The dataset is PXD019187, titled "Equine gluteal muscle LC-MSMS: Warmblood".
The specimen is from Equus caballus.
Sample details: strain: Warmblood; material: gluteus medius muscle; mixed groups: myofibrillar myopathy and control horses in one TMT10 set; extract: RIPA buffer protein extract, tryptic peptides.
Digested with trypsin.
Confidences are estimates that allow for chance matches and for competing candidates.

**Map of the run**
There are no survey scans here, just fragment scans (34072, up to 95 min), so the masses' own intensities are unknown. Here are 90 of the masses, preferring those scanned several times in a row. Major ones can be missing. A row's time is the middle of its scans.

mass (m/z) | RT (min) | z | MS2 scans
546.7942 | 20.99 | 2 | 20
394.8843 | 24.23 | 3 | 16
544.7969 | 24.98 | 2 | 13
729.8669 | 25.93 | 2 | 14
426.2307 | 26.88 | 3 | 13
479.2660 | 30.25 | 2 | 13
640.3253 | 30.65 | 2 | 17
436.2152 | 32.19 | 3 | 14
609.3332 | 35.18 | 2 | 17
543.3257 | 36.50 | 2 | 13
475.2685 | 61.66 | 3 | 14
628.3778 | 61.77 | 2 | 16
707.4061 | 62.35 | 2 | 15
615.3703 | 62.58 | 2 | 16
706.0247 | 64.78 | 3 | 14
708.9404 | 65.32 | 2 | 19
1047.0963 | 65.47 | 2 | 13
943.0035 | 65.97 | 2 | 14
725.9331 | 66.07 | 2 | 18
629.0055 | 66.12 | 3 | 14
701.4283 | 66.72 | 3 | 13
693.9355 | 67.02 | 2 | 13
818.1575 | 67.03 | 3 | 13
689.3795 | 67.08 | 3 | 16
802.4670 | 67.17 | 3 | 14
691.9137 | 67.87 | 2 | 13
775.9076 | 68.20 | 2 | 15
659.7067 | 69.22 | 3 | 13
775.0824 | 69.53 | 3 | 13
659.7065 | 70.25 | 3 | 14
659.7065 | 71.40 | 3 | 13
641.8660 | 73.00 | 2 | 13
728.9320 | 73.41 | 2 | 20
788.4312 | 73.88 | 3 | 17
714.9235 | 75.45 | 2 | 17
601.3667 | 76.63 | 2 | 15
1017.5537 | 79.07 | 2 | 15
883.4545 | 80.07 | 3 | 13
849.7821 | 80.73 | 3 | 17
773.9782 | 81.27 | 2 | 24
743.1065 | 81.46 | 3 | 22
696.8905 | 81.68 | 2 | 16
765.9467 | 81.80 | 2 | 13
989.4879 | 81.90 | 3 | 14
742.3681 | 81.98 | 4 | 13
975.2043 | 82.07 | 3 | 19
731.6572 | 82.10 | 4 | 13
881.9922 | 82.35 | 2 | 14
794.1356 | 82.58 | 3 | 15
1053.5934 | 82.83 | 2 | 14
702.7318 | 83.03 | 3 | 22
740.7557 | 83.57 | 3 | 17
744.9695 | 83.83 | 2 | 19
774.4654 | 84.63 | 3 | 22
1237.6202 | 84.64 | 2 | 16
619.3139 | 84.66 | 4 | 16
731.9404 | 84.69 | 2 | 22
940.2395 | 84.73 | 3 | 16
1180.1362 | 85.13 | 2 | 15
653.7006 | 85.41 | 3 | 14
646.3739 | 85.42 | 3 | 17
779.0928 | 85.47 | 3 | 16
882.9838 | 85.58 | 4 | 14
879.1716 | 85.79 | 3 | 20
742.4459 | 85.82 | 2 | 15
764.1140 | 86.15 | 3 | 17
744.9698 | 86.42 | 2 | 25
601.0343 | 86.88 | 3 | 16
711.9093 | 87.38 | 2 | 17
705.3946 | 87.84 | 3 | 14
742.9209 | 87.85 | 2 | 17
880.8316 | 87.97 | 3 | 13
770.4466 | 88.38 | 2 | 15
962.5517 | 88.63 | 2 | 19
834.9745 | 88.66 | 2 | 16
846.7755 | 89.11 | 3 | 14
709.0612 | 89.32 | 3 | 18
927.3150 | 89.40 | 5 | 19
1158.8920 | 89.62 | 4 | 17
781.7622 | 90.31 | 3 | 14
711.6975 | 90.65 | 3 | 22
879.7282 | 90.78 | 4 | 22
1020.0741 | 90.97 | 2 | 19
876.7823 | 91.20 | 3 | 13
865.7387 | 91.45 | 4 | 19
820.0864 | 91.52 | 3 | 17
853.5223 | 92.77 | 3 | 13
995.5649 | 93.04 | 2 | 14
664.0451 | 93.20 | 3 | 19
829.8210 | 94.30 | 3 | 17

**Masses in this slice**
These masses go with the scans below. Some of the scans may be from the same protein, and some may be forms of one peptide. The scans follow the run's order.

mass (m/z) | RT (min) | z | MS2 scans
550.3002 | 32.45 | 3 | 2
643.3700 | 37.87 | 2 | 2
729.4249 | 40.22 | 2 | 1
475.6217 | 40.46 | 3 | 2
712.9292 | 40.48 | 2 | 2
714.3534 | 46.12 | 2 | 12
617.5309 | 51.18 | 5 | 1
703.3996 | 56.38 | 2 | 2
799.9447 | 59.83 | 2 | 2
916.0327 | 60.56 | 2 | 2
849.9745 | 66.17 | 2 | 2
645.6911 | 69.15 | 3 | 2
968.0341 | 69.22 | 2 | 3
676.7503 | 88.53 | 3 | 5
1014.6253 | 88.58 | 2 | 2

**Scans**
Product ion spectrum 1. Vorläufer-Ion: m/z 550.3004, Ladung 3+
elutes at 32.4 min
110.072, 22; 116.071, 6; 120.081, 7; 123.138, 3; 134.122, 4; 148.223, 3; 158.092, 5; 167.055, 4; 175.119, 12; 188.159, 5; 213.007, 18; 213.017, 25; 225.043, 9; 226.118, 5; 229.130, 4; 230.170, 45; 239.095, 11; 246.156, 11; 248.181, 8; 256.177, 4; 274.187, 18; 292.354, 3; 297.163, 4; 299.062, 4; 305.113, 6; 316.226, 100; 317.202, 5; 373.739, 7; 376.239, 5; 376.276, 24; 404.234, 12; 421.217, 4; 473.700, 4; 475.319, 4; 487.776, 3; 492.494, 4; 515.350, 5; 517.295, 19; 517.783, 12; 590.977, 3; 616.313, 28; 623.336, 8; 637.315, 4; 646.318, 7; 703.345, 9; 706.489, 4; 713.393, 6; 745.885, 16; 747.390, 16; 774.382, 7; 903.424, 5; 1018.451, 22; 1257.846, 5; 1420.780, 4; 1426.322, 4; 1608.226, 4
Fragment annotation: {"y(1)": 376.28, "y(3)^2": 316.23, "y(4)^2": 373.74, "y(7)^2": 517.30, "y(9)^2": 623.34, "b(1)": 317.20, "b(2)": 404.23, "b(4)": 616.31, "b(5)": 703.35, "b(6)": 774.38, "b(7)": 903.42, "b(8)": 1018.45, "b(10)^2": 637.32, "y(2)-NH3": 515.35, "a(2)": 376.24, "internal VR": 256.18, "cleaved tag": 230.17}
Shortlist: {"[+229.1629]-SSPDSAEDVRK[+229.1629]": "99%"}
Protein: Alpha-2-HS-glycoprotein (AHSG, A0A5F5Q0V8)

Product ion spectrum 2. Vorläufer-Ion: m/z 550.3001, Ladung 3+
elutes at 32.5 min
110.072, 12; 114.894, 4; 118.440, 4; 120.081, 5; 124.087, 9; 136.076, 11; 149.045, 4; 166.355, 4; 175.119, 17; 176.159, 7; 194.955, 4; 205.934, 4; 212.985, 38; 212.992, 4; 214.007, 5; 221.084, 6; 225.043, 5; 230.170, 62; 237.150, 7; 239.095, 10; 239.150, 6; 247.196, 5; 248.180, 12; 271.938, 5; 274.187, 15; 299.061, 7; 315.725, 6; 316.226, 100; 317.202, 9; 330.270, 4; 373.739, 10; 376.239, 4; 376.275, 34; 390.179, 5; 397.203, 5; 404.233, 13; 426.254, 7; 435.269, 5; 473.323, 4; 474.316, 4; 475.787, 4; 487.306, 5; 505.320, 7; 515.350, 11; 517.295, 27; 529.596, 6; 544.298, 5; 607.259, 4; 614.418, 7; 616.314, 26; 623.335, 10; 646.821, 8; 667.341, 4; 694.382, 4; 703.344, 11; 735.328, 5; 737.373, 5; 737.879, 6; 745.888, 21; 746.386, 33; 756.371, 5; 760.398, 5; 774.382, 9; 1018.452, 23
The same precursor as scan 1 and at about the same time. The peaks in common include scan 1's b(5), b(6), b(8), y(1), y(3)^2, y(4)^2, y(7)^2 and y(9)^2.
Fragment annotation: {"y(1)": 376.28, "y(3)^2": 316.23, "y(4)^2": 373.74, "y(7)^2": 517.30, "y(9)^2": 623.34, "b(1)": 317.20, "b(2)": 404.23, "b(4)": 616.31, "b(5)": 703.34, "b(6)": 774.38, "b(8)": 1018.45, "y(2)-NH3": 515.35, "y(3)-NH3": 614.42, "b(6)-H2O": 756.37, "a(2)": 376.24, "a(6)": 746.39, "precursor-H2O^3": 544.30, "cleaved tag": 230.17}
Shortlist: {"[+229.1629]-SSPDSAEDVRK[+229.1629]": "99%"}
Protein: Alpha-2-HS-glycoprotein (AHSG, A0A5F5Q0V8)

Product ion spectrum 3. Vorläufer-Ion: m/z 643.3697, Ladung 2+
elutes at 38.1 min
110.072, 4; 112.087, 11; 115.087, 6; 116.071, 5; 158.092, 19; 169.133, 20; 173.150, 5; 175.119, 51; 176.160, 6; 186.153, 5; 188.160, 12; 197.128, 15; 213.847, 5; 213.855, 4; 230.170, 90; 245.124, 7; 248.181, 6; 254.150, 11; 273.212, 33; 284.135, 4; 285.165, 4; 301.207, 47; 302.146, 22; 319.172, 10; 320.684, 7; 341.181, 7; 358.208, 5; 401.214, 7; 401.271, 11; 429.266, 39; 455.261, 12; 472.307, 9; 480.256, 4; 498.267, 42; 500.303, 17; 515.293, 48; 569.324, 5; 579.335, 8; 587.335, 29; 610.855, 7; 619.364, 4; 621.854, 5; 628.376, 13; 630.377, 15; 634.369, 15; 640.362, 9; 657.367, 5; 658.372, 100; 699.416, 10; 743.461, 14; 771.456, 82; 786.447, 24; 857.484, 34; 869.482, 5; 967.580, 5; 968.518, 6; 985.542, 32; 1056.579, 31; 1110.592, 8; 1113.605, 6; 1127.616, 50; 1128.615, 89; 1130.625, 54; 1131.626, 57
Fragment annotation: {"y(1)": 175.12, "y(3)": 319.17, "y(5)": 515.29, "y(6)": 628.38, "y(7)": 699.42, "y(8)": 786.45, "y(9)": 857.48, "y(10)": 985.54, "b(1)": 301.21, "b(2)": 429.27, "b(3)": 500.30, "b(4)": 587.34, "b(5)": 658.37, "b(6)": 771.46, "b(8)": 967.58, "y(1)-NH3": 158.09, "y(2)-NH3": 245.12, "y(3)-NH3": 302.15, "y(4)-NH3": 401.21, "y(5)-NH3": 498.27, "y(10)-NH3": 968.52, "b(4)-H2O": 569.32, "b(5)-H2O": 640.36, "a(1)": 273.21, "a(2)": 401.27, "a(3)": 472.31, "a(5)": 630.38, "a(6)": 743.46, "precursor-H2O^2": 634.37, "internal PV-CO": 169.13, "internal PV": 197.13, "internal PVG": 254.15, "internal PVGS": 341.18, "imm. R-NH3": 112.09, "cleaved tag": 230.17}
Shortlist: {"[+229.1629]-AQASAIPVGSR": "99%"}
Protein: Tubulin folding cofactor B (TBCB, A0A9L0SQ59)

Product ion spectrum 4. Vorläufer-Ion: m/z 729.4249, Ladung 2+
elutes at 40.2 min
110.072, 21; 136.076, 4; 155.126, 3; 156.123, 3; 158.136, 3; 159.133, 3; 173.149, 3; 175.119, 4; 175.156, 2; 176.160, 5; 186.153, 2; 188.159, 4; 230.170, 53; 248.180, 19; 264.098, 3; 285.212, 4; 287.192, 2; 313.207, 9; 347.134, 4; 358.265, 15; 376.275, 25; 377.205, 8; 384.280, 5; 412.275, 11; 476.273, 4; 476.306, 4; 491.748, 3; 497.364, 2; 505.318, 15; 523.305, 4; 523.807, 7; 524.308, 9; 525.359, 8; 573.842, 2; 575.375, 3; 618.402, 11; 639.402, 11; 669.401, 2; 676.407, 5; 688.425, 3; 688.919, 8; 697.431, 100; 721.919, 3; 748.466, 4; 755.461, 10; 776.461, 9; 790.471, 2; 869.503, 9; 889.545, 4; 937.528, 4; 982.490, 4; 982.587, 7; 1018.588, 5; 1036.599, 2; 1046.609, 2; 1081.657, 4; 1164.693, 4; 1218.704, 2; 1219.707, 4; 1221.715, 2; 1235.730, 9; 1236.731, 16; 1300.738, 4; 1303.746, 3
Fragment annotation: {"y(1)": 376.28, "y(2)": 505.32, "y(3)": 618.40, "y(4)": 755.46, "y(5)": 869.50, "y(6)": 982.59, "y(7)": 1081.66, "b(1)": 377.21, "b(2)": 476.27, "y(1)-H2O": 358.27, "b(2)-CH4SO": 412.28, "b(3)-CH4SO": 525.36, "b(4)-CH4SO": 639.40, "b(5)-CH4SO": 776.46, "b(6)-CH4SO": 889.55, "b(7)-CH4SO": 1018.59, "precursor-CH4SO^2": 697.43, "imm. H": 110.07, "cleaved tag": 230.17}
Shortlist: {"[+229.1629]-M[+15.9949]VINHLEK[+229.1629]": "99%"}
Protein: T-complex protein 1 subunit theta (CCT8, A0A9L0T8Z9)

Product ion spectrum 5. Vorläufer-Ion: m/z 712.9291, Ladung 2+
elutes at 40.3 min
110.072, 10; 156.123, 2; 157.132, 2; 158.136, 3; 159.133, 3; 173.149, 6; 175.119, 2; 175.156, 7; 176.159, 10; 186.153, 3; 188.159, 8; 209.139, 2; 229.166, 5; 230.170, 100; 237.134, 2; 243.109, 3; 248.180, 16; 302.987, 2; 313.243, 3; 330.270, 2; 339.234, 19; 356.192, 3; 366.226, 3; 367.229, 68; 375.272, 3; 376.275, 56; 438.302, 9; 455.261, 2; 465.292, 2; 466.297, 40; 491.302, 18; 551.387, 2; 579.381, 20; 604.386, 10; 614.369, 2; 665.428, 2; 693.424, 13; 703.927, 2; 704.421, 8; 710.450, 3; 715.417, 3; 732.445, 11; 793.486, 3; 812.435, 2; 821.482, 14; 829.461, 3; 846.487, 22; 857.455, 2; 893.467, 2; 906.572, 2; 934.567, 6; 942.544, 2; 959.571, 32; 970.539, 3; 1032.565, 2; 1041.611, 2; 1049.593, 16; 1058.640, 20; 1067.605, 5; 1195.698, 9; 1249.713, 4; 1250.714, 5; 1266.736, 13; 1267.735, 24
Fragment annotation: {"y(1)": 376.28, "y(2)": 491.30, "y(3)": 604.39, "y(4)": 732.45, "y(5)": 846.49, "y(6)": 959.57, "y(7)": 1058.64, "b(1)": 367.23, "b(2)": 466.30, "b(3)": 579.38, "b(4)": 693.42, "b(5)": 821.48, "b(6)": 934.57, "b(7)": 1049.59, "y(4)-NH3": 715.42, "y(5)-NH3": 829.46, "y(6)-NH3": 942.54, "y(7)-NH3": 1041.61, "b(7)-NH3": 1032.57, "a(1)": 339.23, "a(2)": 438.30, "a(3)": 551.39, "a(4)": 665.43, "a(5)": 793.49, "a(6)": 906.57, "precursor-H2O^2": 703.93, "precursor-NH3^2": 704.42, "internal NQ": 243.11, "internal LNQ": 356.19, "internal VLNQ": 455.26, "imm. H": 110.07, "cleaved tag": 230.17}
Shortlist: {"[+229.1629]-HVLNQIDK[+229.1629]": "99%"}
Protein: Alpha-2-HS-glycoprotein (AHSG, A0A5F5Q0V8)

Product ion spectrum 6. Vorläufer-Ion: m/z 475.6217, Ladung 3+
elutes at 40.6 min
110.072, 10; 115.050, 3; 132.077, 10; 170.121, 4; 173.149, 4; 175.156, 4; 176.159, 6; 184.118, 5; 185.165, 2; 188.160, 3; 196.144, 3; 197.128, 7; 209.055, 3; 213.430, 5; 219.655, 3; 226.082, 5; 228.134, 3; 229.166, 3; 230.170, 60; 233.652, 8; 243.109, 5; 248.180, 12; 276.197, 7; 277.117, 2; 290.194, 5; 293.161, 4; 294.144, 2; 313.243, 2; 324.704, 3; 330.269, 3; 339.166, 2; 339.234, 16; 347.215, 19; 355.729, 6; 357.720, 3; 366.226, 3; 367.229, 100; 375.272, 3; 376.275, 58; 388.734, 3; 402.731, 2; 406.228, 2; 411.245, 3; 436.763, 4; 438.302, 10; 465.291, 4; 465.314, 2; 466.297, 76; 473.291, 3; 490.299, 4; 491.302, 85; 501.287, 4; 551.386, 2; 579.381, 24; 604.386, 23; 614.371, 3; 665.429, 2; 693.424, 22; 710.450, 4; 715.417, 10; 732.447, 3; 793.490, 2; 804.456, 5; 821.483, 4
Same neutral mass as scan 5, at another charge and at about the same time. Recurring here: that scan's b(2), b(3), b(4), b(5), y(1), y(2), y(3) and y(4).
Fragment annotation: {"y(1)": 376.28, "y(2)": 491.30, "y(3)": 604.39, "y(4)": 732.45, "b(1)": 367.23, "b(1)^2": 184.12, "b(2)": 466.30, "b(2)^2": 233.65, "b(3)": 579.38, "b(3)^2": 290.19, "b(4)": 693.42, "b(4)^2": 347.22, "b(5)": 821.48, "b(5)^2": 411.25, "y(2)-H2O": 473.29, "y(4)-NH3": 715.42, "y(4)-H2O^2": 357.72, "b(5)-NH3": 804.46, "b(5)-NH3^2": 402.73, "a(1)": 339.23, "a(2)": 438.30, "a(3)": 551.39, "a(4)": 665.43, "a(5)": 793.49, "internal LN": 228.13, "internal NQ": 243.11, "imm. H": 110.07, "cleaved tag": 230.17}
Shortlist: {"[+229.1629]-HVLNQIDK[+229.1629]": "99%"}
Protein: Alpha-2-HS-glycoprotein (AHSG, A0A5F5Q0V8)

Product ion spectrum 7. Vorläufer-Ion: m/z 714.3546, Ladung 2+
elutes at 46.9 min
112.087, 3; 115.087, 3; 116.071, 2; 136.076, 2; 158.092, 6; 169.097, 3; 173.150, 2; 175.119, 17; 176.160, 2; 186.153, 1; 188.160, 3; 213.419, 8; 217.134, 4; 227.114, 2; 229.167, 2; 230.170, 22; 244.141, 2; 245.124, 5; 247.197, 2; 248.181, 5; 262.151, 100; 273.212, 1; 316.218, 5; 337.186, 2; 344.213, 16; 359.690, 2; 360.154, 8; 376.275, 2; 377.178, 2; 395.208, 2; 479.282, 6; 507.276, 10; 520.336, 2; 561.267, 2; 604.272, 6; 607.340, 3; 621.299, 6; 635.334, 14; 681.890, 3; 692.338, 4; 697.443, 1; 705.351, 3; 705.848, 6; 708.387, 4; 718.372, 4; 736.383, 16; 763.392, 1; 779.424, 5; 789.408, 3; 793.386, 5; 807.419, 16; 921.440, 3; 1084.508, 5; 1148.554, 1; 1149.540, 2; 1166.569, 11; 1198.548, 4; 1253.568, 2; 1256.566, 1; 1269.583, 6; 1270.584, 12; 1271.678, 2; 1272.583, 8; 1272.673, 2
Fragment annotation: {"y(1)": 175.12, "y(2)": 262.15, "y(6)": 736.38, "b(10)": 1166.57, "b(11)": 1253.57, "y(1)-NH3": 158.09, "y(2)-H2O": 244.14, "y(2)-NH3": 245.12, "y(6)-H2O": 718.37, "y(6)-H2O^2": 359.69, "b(10)-H2O": 1148.55, "b(10)-NH3": 1149.54, "precursor-H2O^2": 705.35, "precursor-NH3^2": 705.85, "imm. R-NH3": 112.09, "imm. Y": 136.08}
Shortlist: {"[+42.0106]-MYRAAGFGNRSR": "75%"}
Protein: Transmembrane protease serine (TMPRSS11A, F6X058), if the peptide is right

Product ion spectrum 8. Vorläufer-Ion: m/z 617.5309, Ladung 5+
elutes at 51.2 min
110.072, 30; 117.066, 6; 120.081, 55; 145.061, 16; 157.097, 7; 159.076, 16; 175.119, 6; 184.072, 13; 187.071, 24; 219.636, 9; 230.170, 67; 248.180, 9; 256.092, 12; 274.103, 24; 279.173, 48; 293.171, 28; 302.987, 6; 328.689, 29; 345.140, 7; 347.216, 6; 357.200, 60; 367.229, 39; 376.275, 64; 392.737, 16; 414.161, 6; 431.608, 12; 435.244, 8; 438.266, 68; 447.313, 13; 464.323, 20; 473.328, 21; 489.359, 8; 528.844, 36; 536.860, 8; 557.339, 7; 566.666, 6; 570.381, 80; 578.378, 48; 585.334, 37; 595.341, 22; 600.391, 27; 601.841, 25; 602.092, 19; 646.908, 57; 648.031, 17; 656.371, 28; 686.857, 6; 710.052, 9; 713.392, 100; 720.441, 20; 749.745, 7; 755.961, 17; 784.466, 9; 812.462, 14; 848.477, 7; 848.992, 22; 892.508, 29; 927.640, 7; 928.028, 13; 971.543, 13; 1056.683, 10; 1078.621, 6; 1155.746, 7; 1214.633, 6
Fragment annotation: {"y(1)": 376.28, "y(2)": 473.33, "y(3)": 570.38, "y(4)": 927.64, "y(4)^2": 464.32, "y(5)": 1056.68, "y(5)^2": 528.84, "y(6)": 1155.75, "y(6)^2": 578.38, "y(7)^2": 646.91, "y(7)^3": 431.61, "y(8)^2": 720.44, "y(9)^2": 755.96, "y(11)^2": 848.99, "y(12)^2": 892.51, "y(12)^3": 595.34, "y(13)^2": 928.03, "y(14)^2": 971.54, "y(14)^3": 648.03, "y(16)^3": 710.05, "b(1)": 367.23, "b(2)": 438.27, "b(2)^2": 219.64, "b(3)": 585.33, "b(3)^2": 293.17, "b(4)": 656.37, "b(4)^2": 328.69, "b(5)": 713.39, "b(5)^2": 357.20, "b(6)": 812.46, "b(7)^2": 435.24, "a(3)": 557.34, "a(6)": 784.47, "internal GS-CO": 117.07, "internal GS": 145.06, "internal GV": 157.10, "internal SA": 159.08, "internal GE": 187.07, "internal SGE-H2O": 256.09, "internal SGE": 274.10, "internal GESA": 345.14, "imm. H": 110.07, "imm. F": 120.08, "cleaved tag": 230.17}
Shortlist: {"[+229.1629]-HAFAGVGSGESASGEAFHVEK[+229.1629]PPK[+229.1629]": "99%"}
Protein: Alpha-2-HS-glycoprotein (AHSG, A0A5F5Q0V8)

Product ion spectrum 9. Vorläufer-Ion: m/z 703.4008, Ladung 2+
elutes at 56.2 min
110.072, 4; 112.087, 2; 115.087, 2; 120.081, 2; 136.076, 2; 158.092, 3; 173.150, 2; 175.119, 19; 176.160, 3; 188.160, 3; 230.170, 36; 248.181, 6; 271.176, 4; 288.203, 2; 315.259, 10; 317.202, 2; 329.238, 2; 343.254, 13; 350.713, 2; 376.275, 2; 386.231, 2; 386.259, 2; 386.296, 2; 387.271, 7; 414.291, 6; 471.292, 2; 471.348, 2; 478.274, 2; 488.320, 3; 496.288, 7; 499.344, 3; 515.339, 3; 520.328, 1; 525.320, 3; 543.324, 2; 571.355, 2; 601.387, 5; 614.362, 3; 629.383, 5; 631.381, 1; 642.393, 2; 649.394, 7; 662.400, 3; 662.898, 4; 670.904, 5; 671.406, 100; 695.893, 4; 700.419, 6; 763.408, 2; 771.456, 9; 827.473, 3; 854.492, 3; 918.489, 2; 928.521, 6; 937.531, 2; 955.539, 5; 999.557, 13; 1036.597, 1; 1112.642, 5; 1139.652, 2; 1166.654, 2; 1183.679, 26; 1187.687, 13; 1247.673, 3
Fragment annotation: {"y(1)": 175.12, "y(2)": 288.20, "y(3)": 387.27, "y(4)": 488.32, "b(1)": 343.25, "b(2)": 414.29, "b(3)": 515.34, "b(4)": 629.38, "b(5)": 700.42, "b(6)": 771.46, "b(7)": 918.49, "y(1)-NH3": 158.09, "y(2)-NH3": 271.18, "y(4)-NH3": 471.29, "y(5)-CH4SO": 571.36, "y(6)-CH4SO": 642.39, "y(8)-CH4SO": 827.47, "y(9)-CH4SO": 928.52, "y(10)-CH4SO": 999.56, "b(7)-CH4SO": 854.49, "b(8)-CH4SO": 955.54, "a(1)": 315.26, "a(2)": 386.30, "a(4)": 601.39, "precursor-CH4SO^2": 671.41, "imm. R-NH3": 112.09, "cleaved tag": 230.17}
Shortlist: {"[+229.1629]-LATNAAM[+15.9949]TVLR": "99%"}
Protein: T-complex protein 1 subunit theta (CCT8, A0A9L0T8Z9)

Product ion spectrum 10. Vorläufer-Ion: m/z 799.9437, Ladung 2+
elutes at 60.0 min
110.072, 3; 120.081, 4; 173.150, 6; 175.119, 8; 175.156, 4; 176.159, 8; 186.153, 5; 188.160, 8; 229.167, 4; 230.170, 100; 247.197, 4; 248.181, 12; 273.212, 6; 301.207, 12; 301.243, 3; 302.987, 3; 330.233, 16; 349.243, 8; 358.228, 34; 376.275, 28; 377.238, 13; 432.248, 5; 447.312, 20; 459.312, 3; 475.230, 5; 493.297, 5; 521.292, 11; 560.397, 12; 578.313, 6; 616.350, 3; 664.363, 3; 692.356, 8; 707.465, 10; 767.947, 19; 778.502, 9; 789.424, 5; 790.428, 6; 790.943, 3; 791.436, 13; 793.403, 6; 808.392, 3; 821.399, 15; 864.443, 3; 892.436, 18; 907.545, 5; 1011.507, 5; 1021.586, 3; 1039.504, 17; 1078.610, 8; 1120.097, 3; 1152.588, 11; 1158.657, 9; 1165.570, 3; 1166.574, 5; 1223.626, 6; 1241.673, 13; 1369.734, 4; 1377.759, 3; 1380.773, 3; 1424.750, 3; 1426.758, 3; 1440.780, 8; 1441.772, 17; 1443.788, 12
Fragment annotation: {"y(1)": 376.28, "y(2)": 447.31, "y(3)": 560.40, "y(4)": 707.47, "y(5)": 778.50, "y(6)": 907.55, "y(7)": 1021.59, "y(8)": 1078.61, "y(9)": 1241.67, "b(1)": 358.23, "b(2)": 521.29, "b(3)": 578.31, "b(4)": 692.36, "b(5)": 821.40, "b(6)": 892.44, "b(7)": 1039.50, "b(8)": 1152.59, "b(9)": 1223.63, "a(1)": 330.23, "a(2)": 493.30, "a(4)": 664.36, "a(5)": 793.40, "a(6)": 864.44, "a(7)": 1011.51, "precursor-H2O^2": 790.94, "precursor-NH3^2": 791.44, "imm. F": 120.08, "cleaved tag": 230.17}
Shortlist: {"[+229.1629]-QYGNEAFLAK[+229.1629]": "99%"}
Protein: T-complex protein 1 subunit theta (CCT8, A0A9L0T8Z9)

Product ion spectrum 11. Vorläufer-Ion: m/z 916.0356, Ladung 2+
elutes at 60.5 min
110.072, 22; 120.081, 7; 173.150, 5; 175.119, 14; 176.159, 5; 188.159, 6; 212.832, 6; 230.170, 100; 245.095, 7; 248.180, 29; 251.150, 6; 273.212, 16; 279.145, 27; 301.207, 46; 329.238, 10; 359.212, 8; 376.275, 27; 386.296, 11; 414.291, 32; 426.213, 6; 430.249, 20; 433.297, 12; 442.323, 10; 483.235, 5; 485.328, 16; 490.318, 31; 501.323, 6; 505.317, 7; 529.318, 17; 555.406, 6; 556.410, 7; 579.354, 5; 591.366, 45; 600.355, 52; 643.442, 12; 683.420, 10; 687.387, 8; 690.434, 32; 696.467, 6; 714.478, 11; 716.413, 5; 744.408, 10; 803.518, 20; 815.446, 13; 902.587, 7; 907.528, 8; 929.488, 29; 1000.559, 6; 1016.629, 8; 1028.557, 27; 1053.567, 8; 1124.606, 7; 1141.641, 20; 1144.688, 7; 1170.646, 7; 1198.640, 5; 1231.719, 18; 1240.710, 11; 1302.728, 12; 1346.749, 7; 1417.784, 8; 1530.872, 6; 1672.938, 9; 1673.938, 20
Fragment annotation: {"y(1)": 376.28, "y(2)": 433.30, "y(3)": 490.32, "y(4)": 591.37, "y(5)": 690.43, "y(6)": 803.52, "y(7)": 902.59, "y(8)": 1016.63, "y(10)": 1144.69, "y(11)": 1231.72, "y(12)": 1346.75, "y(13)": 1417.78, "y(14)": 1530.87, "b(1)": 301.21, "b(2)": 414.29, "b(3)": 485.33, "b(4)": 600.36, "b(5)": 687.39, "b(6)": 744.41, "b(7)": 815.45, "b(8)": 929.49, "b(9)": 1028.56, "b(10)": 1141.64, "b(11)": 1240.71, "b(10)-NH3": 1124.61, "a(1)": 273.21, "a(2)": 386.30, "a(6)": 716.41, "a(9)": 1000.56, "precursor-NH3^2": 907.53, "cleaved tag": 230.17}
Shortlist: {"[+229.1629]-AIADSGANVIVTGGK[+229.1629]": "99%"}
Protein: T-complex protein 1 subunit theta (CCT8, A0A9L0T8Z9)

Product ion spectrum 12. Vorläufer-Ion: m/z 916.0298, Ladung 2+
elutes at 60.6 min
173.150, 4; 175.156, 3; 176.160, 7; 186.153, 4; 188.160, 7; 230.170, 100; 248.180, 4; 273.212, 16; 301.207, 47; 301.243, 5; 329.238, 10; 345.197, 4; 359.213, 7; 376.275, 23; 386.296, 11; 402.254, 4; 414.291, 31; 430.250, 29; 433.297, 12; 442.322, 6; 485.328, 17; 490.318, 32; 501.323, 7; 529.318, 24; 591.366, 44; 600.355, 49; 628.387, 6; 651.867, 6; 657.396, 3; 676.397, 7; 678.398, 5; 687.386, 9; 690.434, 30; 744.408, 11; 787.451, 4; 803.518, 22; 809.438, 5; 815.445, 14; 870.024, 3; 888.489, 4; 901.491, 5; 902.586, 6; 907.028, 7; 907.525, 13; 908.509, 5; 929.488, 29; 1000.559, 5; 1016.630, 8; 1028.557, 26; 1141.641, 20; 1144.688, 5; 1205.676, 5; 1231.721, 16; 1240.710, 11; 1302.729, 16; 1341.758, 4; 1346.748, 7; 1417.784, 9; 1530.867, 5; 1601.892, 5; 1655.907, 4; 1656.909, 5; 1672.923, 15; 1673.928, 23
Same precursor as scan 11 and at about the same time. Shared peaks include scan 11's y(6), y(7), y(8), y(10), y(11), y(12), y(13) and y(14).
Fragment annotation: {"y(1)": 376.28, "y(2)": 433.30, "y(3)": 490.32, "y(4)": 591.37, "y(5)": 690.43, "y(6)": 803.52, "y(7)": 902.59, "y(8)": 1016.63, "y(10)": 1144.69, "y(11)": 1231.72, "y(12)": 1346.75, "y(13)": 1417.78, "y(14)": 1530.87, "b(1)": 301.21, "b(2)": 414.29, "b(3)": 485.33, "b(4)": 600.36, "b(5)": 687.39, "b(6)": 744.41, "b(7)": 815.45, "b(8)": 929.49, "b(9)": 1028.56, "b(10)": 1141.64, "b(11)": 1240.71, "b(12)": 1341.76, "a(1)": 273.21, "a(2)": 386.30, "a(7)": 787.45, "a(8)": 901.49, "a(9)": 1000.56, "precursor-H2O^2": 907.03, "precursor-NH3^2": 907.53, "cleaved tag": 230.17}
Shortlist: {"[+229.1629]-AIADSGANVIVTGGK[+229.1629]": "99%"}
Protein: T-complex protein 1 subunit theta (CCT8, A0A9L0T8Z9)

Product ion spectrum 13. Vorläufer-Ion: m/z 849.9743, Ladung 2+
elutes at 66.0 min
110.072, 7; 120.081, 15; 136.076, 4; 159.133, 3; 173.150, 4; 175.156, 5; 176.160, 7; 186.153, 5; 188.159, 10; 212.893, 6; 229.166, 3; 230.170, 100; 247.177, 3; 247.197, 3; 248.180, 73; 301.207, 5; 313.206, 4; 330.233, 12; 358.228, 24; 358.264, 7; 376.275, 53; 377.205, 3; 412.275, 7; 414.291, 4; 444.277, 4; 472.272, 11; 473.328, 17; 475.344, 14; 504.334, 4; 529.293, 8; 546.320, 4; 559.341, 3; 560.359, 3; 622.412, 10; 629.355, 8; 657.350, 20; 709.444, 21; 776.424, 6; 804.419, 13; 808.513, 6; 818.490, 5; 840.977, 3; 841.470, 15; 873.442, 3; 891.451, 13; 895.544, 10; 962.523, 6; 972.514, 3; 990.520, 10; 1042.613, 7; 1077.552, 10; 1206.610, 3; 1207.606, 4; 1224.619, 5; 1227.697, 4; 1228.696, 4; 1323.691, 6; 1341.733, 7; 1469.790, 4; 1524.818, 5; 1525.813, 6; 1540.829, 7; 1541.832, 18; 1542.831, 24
Fragment annotation: {"y(1)": 376.28, "y(2)": 475.34, "y(3)": 622.41, "y(4)": 709.44, "y(5)": 808.51, "y(6)": 895.54, "y(7)": 1042.61, "y(9)": 1227.70, "y(10)": 1341.73, "b(1)": 358.23, "b(2)": 472.27, "b(3)": 529.29, "b(4)": 657.35, "b(5)": 804.42, "b(6)": 891.45, "b(7)": 990.52, "b(8)": 1077.55, "b(9)": 1224.62, "b(10)": 1323.69, "y(1)-H2O": 358.26, "b(6)-H2O": 873.44, "b(7)-H2O": 972.51, "b(9)-H2O": 1206.61, "a(1)": 330.23, "a(2)": 444.28, "a(4)": 629.36, "a(5)": 776.42, "a(7)": 962.52, "precursor-H2O^2": 840.98, "precursor-NH3^2": 841.47, "imm. F": 120.08, "cleaved tag": 230.17, "b(9)-H2O M+1": 1207.61, "y(9) M+1": 1228.70}
Shortlist: {"[+229.1629]-QNGQFSVSFVK[+229.1629]": "99%"}
Protein: Alpha-2-HS-glycoprotein (AHSG, A0A5F5Q0V8)

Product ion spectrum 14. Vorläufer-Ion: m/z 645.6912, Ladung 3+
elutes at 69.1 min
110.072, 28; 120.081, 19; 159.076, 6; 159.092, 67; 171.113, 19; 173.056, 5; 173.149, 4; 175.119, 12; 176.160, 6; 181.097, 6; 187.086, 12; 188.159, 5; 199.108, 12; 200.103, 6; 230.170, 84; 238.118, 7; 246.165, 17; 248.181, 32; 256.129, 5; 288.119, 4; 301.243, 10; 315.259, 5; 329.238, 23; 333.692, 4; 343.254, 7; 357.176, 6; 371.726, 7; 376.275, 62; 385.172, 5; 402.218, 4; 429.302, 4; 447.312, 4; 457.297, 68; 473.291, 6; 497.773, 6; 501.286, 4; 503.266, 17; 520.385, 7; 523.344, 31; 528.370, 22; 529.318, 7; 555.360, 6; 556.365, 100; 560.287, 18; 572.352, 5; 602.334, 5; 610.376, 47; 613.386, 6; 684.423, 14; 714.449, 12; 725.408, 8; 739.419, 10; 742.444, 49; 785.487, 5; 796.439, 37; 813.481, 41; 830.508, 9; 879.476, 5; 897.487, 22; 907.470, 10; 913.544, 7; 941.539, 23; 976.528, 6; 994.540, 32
Fragment annotation: {"y(1)": 376.28, "y(2)": 523.34, "y(3)": 610.38, "y(4)": 739.42, "y(5)": 796.44, "y(6)": 897.49, "y(7)": 994.54, "y(7)^2": 497.77, "b(1)": 329.24, "b(2)": 457.30, "b(3)": 556.37, "b(4)": 742.44, "b(5)": 813.48, "b(6)": 941.54, "y(6)-H2O": 879.48, "y(7)-H2O": 976.53, "a(1)": 301.24, "a(2)": 429.30, "a(3)": 528.37, "a(4)": 714.45, "a(5)": 785.49, "a(6)": 913.54, "internal TG": 159.08, "internal PT-CO": 171.11, "internal PT-H2O": 181.10, "internal PT": 199.11, "internal AQ": 200.10, "internal PTG-H2O": 238.12, "internal PTG": 256.13, "internal TGE": 288.12, "internal PTGE": 385.17, "imm. F": 120.08, "imm. W": 159.09, "cleaved tag": 230.17}
Shortlist: {"[+229.1629]-VQVWAQPTGESFK[+229.1629]": "99%"}
Protein: Alpha-2-HS-glycoprotein (AHSG, A0A5F5Q0V8)

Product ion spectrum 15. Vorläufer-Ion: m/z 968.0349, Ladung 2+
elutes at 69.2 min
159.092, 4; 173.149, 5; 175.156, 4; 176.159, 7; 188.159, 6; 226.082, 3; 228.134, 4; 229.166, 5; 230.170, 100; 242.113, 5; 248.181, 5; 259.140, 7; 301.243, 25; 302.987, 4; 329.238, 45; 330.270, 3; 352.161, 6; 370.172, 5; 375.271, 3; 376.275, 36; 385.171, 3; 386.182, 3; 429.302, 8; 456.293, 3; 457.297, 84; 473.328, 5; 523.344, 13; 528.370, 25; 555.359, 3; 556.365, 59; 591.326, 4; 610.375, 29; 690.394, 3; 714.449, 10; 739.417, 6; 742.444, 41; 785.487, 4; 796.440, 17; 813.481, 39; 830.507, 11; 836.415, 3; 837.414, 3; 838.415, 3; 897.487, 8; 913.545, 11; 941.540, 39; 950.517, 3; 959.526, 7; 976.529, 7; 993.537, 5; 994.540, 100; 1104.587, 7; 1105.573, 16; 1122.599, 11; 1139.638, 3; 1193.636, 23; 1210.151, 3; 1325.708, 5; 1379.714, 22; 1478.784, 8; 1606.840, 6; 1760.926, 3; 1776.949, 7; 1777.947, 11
Same neutral mass as scan 14, at another charge and at about the same time. Recurring here: scan 14's b(6), y(1), y(2), y(3), y(4), y(5), y(6) and y(7).
Fragment annotation: {"y(1)": 376.28, "y(2)": 523.34, "y(3)": 610.38, "y(4)": 739.42, "y(5)": 796.44, "y(6)": 897.49, "y(7)": 994.54, "y(8)": 1122.60, "y(9)": 1193.64, "y(10)": 1379.71, "y(11)": 1478.78, "y(12)": 1606.84, "b(1)": 329.24, "b(2)": 457.30, "b(3)": 556.37, "b(4)": 742.44, "b(5)": 813.48, "b(6)": 941.54, "b(8)": 1139.64, "b(10)": 1325.71, "y(7)-H2O": 976.53, "y(8)-H2O": 1104.59, "y(8)-NH3": 1105.57, "a(1)": 301.24, "a(2)": 429.30, "a(3)": 528.37, "a(4)": 714.45, "a(5)": 785.49, "a(6)": 913.55, "precursor-NH3^2": 959.53, "internal QV": 228.13, "internal PTGE": 385.17, "internal WAQ": 386.18, "imm. W": 159.09, "cleaved tag": 230.17}
Shortlist: {"[+229.1629]-VQVWAQPTGESFK[+229.1629]": "99%"}
Protein: Alpha-2-HS-glycoprotein (AHSG, A0A5F5Q0V8)

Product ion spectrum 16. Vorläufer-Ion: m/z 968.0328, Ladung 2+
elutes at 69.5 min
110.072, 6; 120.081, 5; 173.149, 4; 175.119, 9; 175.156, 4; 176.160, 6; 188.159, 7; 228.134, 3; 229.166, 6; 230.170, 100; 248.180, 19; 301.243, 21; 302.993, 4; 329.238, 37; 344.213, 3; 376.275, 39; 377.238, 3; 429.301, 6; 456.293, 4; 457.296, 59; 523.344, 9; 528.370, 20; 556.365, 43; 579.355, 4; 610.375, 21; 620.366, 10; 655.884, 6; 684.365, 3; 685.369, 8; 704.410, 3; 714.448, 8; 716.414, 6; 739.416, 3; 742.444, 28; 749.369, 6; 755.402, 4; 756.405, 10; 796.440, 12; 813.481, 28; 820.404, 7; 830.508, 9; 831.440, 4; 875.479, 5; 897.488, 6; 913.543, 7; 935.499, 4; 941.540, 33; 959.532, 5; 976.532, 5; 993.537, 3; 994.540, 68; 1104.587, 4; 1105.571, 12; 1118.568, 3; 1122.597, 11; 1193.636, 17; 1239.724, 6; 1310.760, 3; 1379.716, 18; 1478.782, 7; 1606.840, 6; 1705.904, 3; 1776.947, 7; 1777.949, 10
The same neutral mass as scan 14, at another charge and at about the same time. Recurring here: scan 14's b(6), y(1), y(2), y(3), y(4), y(5), y(6) and y(7).
Fragment annotation: {"y(1)": 376.28, "y(2)": 523.34, "y(3)": 610.38, "y(4)": 739.42, "y(5)": 796.44, "y(6)": 897.49, "y(7)": 994.54, "y(8)": 1122.60, "y(9)": 1193.64, "y(10)": 1379.72, "y(11)": 1478.78, "y(12)": 1606.84, "b(1)": 329.24, "b(2)": 457.30, "b(3)": 556.37, "b(4)": 742.44, "b(5)": 813.48, "b(6)": 941.54, "y(7)-H2O": 976.53, "y(8)-H2O": 1104.59, "y(8)-NH3": 1105.57, "a(1)": 301.24, "a(2)": 429.30, "a(3)": 528.37, "a(4)": 714.45, "a(6)": 913.54, "precursor-NH3^2": 959.53, "internal QV": 228.13, "imm. F": 120.08, "cleaved tag": 230.17}
Shortlist: {"[+229.1629]-VQVWAQPTGESFK[+229.1629]": "99%"}
Protein: Alpha-2-HS-glycoprotein (AHSG, A0A5F5Q0V8)

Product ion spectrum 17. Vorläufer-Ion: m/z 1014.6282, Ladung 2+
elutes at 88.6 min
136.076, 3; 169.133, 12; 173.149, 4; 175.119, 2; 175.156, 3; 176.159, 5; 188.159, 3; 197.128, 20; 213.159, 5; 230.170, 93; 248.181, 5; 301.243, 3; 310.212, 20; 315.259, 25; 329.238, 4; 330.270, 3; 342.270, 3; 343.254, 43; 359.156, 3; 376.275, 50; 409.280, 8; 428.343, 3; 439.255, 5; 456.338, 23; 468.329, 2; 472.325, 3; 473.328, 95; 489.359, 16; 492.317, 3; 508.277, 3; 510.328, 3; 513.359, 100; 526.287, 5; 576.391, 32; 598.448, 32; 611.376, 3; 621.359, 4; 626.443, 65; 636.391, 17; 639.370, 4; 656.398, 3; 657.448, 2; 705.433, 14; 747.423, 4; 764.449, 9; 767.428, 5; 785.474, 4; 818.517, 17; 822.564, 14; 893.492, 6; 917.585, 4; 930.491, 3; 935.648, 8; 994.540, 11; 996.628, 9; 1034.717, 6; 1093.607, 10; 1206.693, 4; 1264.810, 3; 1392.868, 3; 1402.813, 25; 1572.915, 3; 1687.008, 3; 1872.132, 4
Fragment annotation: {"y(1)": 376.28, "y(2)": 473.33, "y(3)": 636.39, "y(4)": 764.45, "y(5)": 893.49, "y(6)": 994.54, "y(7)": 1093.61, "y(8)": 1206.69, "y(10)": 1402.81, "y(12)": 1572.92, "b(1)": 343.25, "b(2)": 456.34, "b(3)": 513.36, "b(4)": 626.44, "b(6)": 822.56, "b(7)": 935.65, "b(8)": 1034.72, "b(10)": 1264.81, "b(11)": 1392.87, "y(4)-NH3": 747.42, "a(1)": 315.26, "a(2)": 428.34, "a(4)": 598.45, "internal PV-CO": 169.13, "internal PV": 197.13, "internal VI": 213.16, "internal IPV": 310.21, "internal TEQ": 359.16, "internal PVIV": 409.28, "internal PVIVT": 510.33, "internal PVIVTE": 639.37, "imm. Y": 136.08, "cleaved tag": 230.17}
Shortlist: {"[+229.1629]-ILGIPVIVTEQYPK[+229.1629]": "99%"}
Protein: Isochorismatase domain-containing protein 1 (ISOC1, F6QJ27)

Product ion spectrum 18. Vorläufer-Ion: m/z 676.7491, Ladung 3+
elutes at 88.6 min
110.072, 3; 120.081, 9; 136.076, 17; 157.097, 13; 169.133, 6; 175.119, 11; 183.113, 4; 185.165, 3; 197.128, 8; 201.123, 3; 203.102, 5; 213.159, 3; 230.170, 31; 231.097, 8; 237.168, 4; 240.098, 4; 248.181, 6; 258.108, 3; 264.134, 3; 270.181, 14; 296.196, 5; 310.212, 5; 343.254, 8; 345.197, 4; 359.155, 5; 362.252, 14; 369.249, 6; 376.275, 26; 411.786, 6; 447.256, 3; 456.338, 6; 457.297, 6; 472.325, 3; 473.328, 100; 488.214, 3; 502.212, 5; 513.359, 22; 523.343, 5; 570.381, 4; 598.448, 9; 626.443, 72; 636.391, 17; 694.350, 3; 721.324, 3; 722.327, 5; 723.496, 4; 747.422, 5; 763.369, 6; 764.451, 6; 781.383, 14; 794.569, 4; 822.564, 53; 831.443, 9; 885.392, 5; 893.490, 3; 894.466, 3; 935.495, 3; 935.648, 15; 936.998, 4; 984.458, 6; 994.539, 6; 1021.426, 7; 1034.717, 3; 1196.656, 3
The same neutral mass as scan 17, in a different charge state and at about the same time. Recurring here: scan 17's b(7), b(8), y(1), y(2), y(3), y(4), y(5) and y(6).
Fragment annotation: {"y(1)": 376.28, "y(2)": 473.33, "y(2)^2": 237.17, "y(3)": 636.39, "y(4)": 764.45, "y(5)": 893.49, "y(6)": 994.54, "b(1)": 343.25, "b(2)": 456.34, "b(3)": 513.36, "b(4)": 626.44, "b(5)": 723.50, "b(6)": 822.56, "b(7)": 935.65, "b(8)": 1034.72, "y(4)-NH3": 747.42, "a(4)": 598.45, "a(6)": 794.57, "internal PV-CO": 169.13, "internal VT-H2O": 183.11, "internal VI-CO": 185.17, "internal PV": 197.13, "internal VT": 201.12, "internal TE-CO": 203.10, "internal VI": 213.16, "internal TE": 231.10, "internal EQ-H2O": 240.10, "internal EQ": 258.11, "internal IPV": 310.21, "internal TEQ": 359.16, "imm. Y": 136.08, "cleaved tag": 230.17}
Shortlist: {"[+229.1629]-ILGIPVIVTEQYPK[+229.1629]": "99%"}
Protein: Isochorismatase domain-containing protein 1 (ISOC1, F6QJ27)

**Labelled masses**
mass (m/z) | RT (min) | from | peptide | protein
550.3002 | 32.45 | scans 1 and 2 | [+229.1629]-SSPDSAEDVRK[+229.1629] | AHSG
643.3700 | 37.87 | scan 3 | [+229.1629]-AQASAIPVGSR | TBCB
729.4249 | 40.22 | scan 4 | [+229.1629]-M[+15.9949]VINHLEK[+229.1629] | CCT8
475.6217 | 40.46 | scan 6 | [+229.1629]-HVLNQIDK[+229.1629] | AHSG
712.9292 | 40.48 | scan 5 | [+229.1629]-HVLNQIDK[+229.1629] | AHSG
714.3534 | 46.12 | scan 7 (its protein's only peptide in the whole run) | [+42.0106]-MYRAAGFGNRSR (uncertain) | TMPRSS11A, if the peptide is right (rests on one peptide)
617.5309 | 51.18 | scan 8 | [+229.1629]-HAFAGVGSGESASGEAFHVEK[+229.1629]PPK[+229.1629] | AHSG
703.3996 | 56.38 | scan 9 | [+229.1629]-LATNAAM[+15.9949]TVLR | CCT8
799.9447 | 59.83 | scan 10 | [+229.1629]-QYGNEAFLAK[+229.1629] | CCT8
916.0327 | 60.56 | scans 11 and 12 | [+229.1629]-AIADSGANVIVTGGK[+229.1629] | CCT8
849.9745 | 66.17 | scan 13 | [+229.1629]-QNGQFSVSFVK[+229.1629] | AHSG
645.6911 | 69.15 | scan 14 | [+229.1629]-VQVWAQPTGESFK[+229.1629] | AHSG
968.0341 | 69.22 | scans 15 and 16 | [+229.1629]-VQVWAQPTGESFK[+229.1629] | AHSG
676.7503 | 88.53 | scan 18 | [+229.1629]-ILGIPVIVTEQYPK[+229.1629] | ISOC1
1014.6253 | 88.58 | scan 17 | [+229.1629]-ILGIPVIVTEQYPK[+229.1629] | ISOC1

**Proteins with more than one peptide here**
- Scans 1, 2, 5, 6, 8, 13, 14, 15 and 16: 5 peptides of Alpha-2-HS-glycoprotein (AHSG, A0A5F5Q0V8). These scans cover residues 58-78, 120-130, 133-143 and 314-337 of its 363 residues.
- Scans 4, 9, 10, 11 and 12: 4 peptides of T-complex protein 1 subunit theta (CCT8, A0A9L0T8Z9). These scans cover residues 55-62, 172-181, 282-296 and 510-520 of its 627 residues.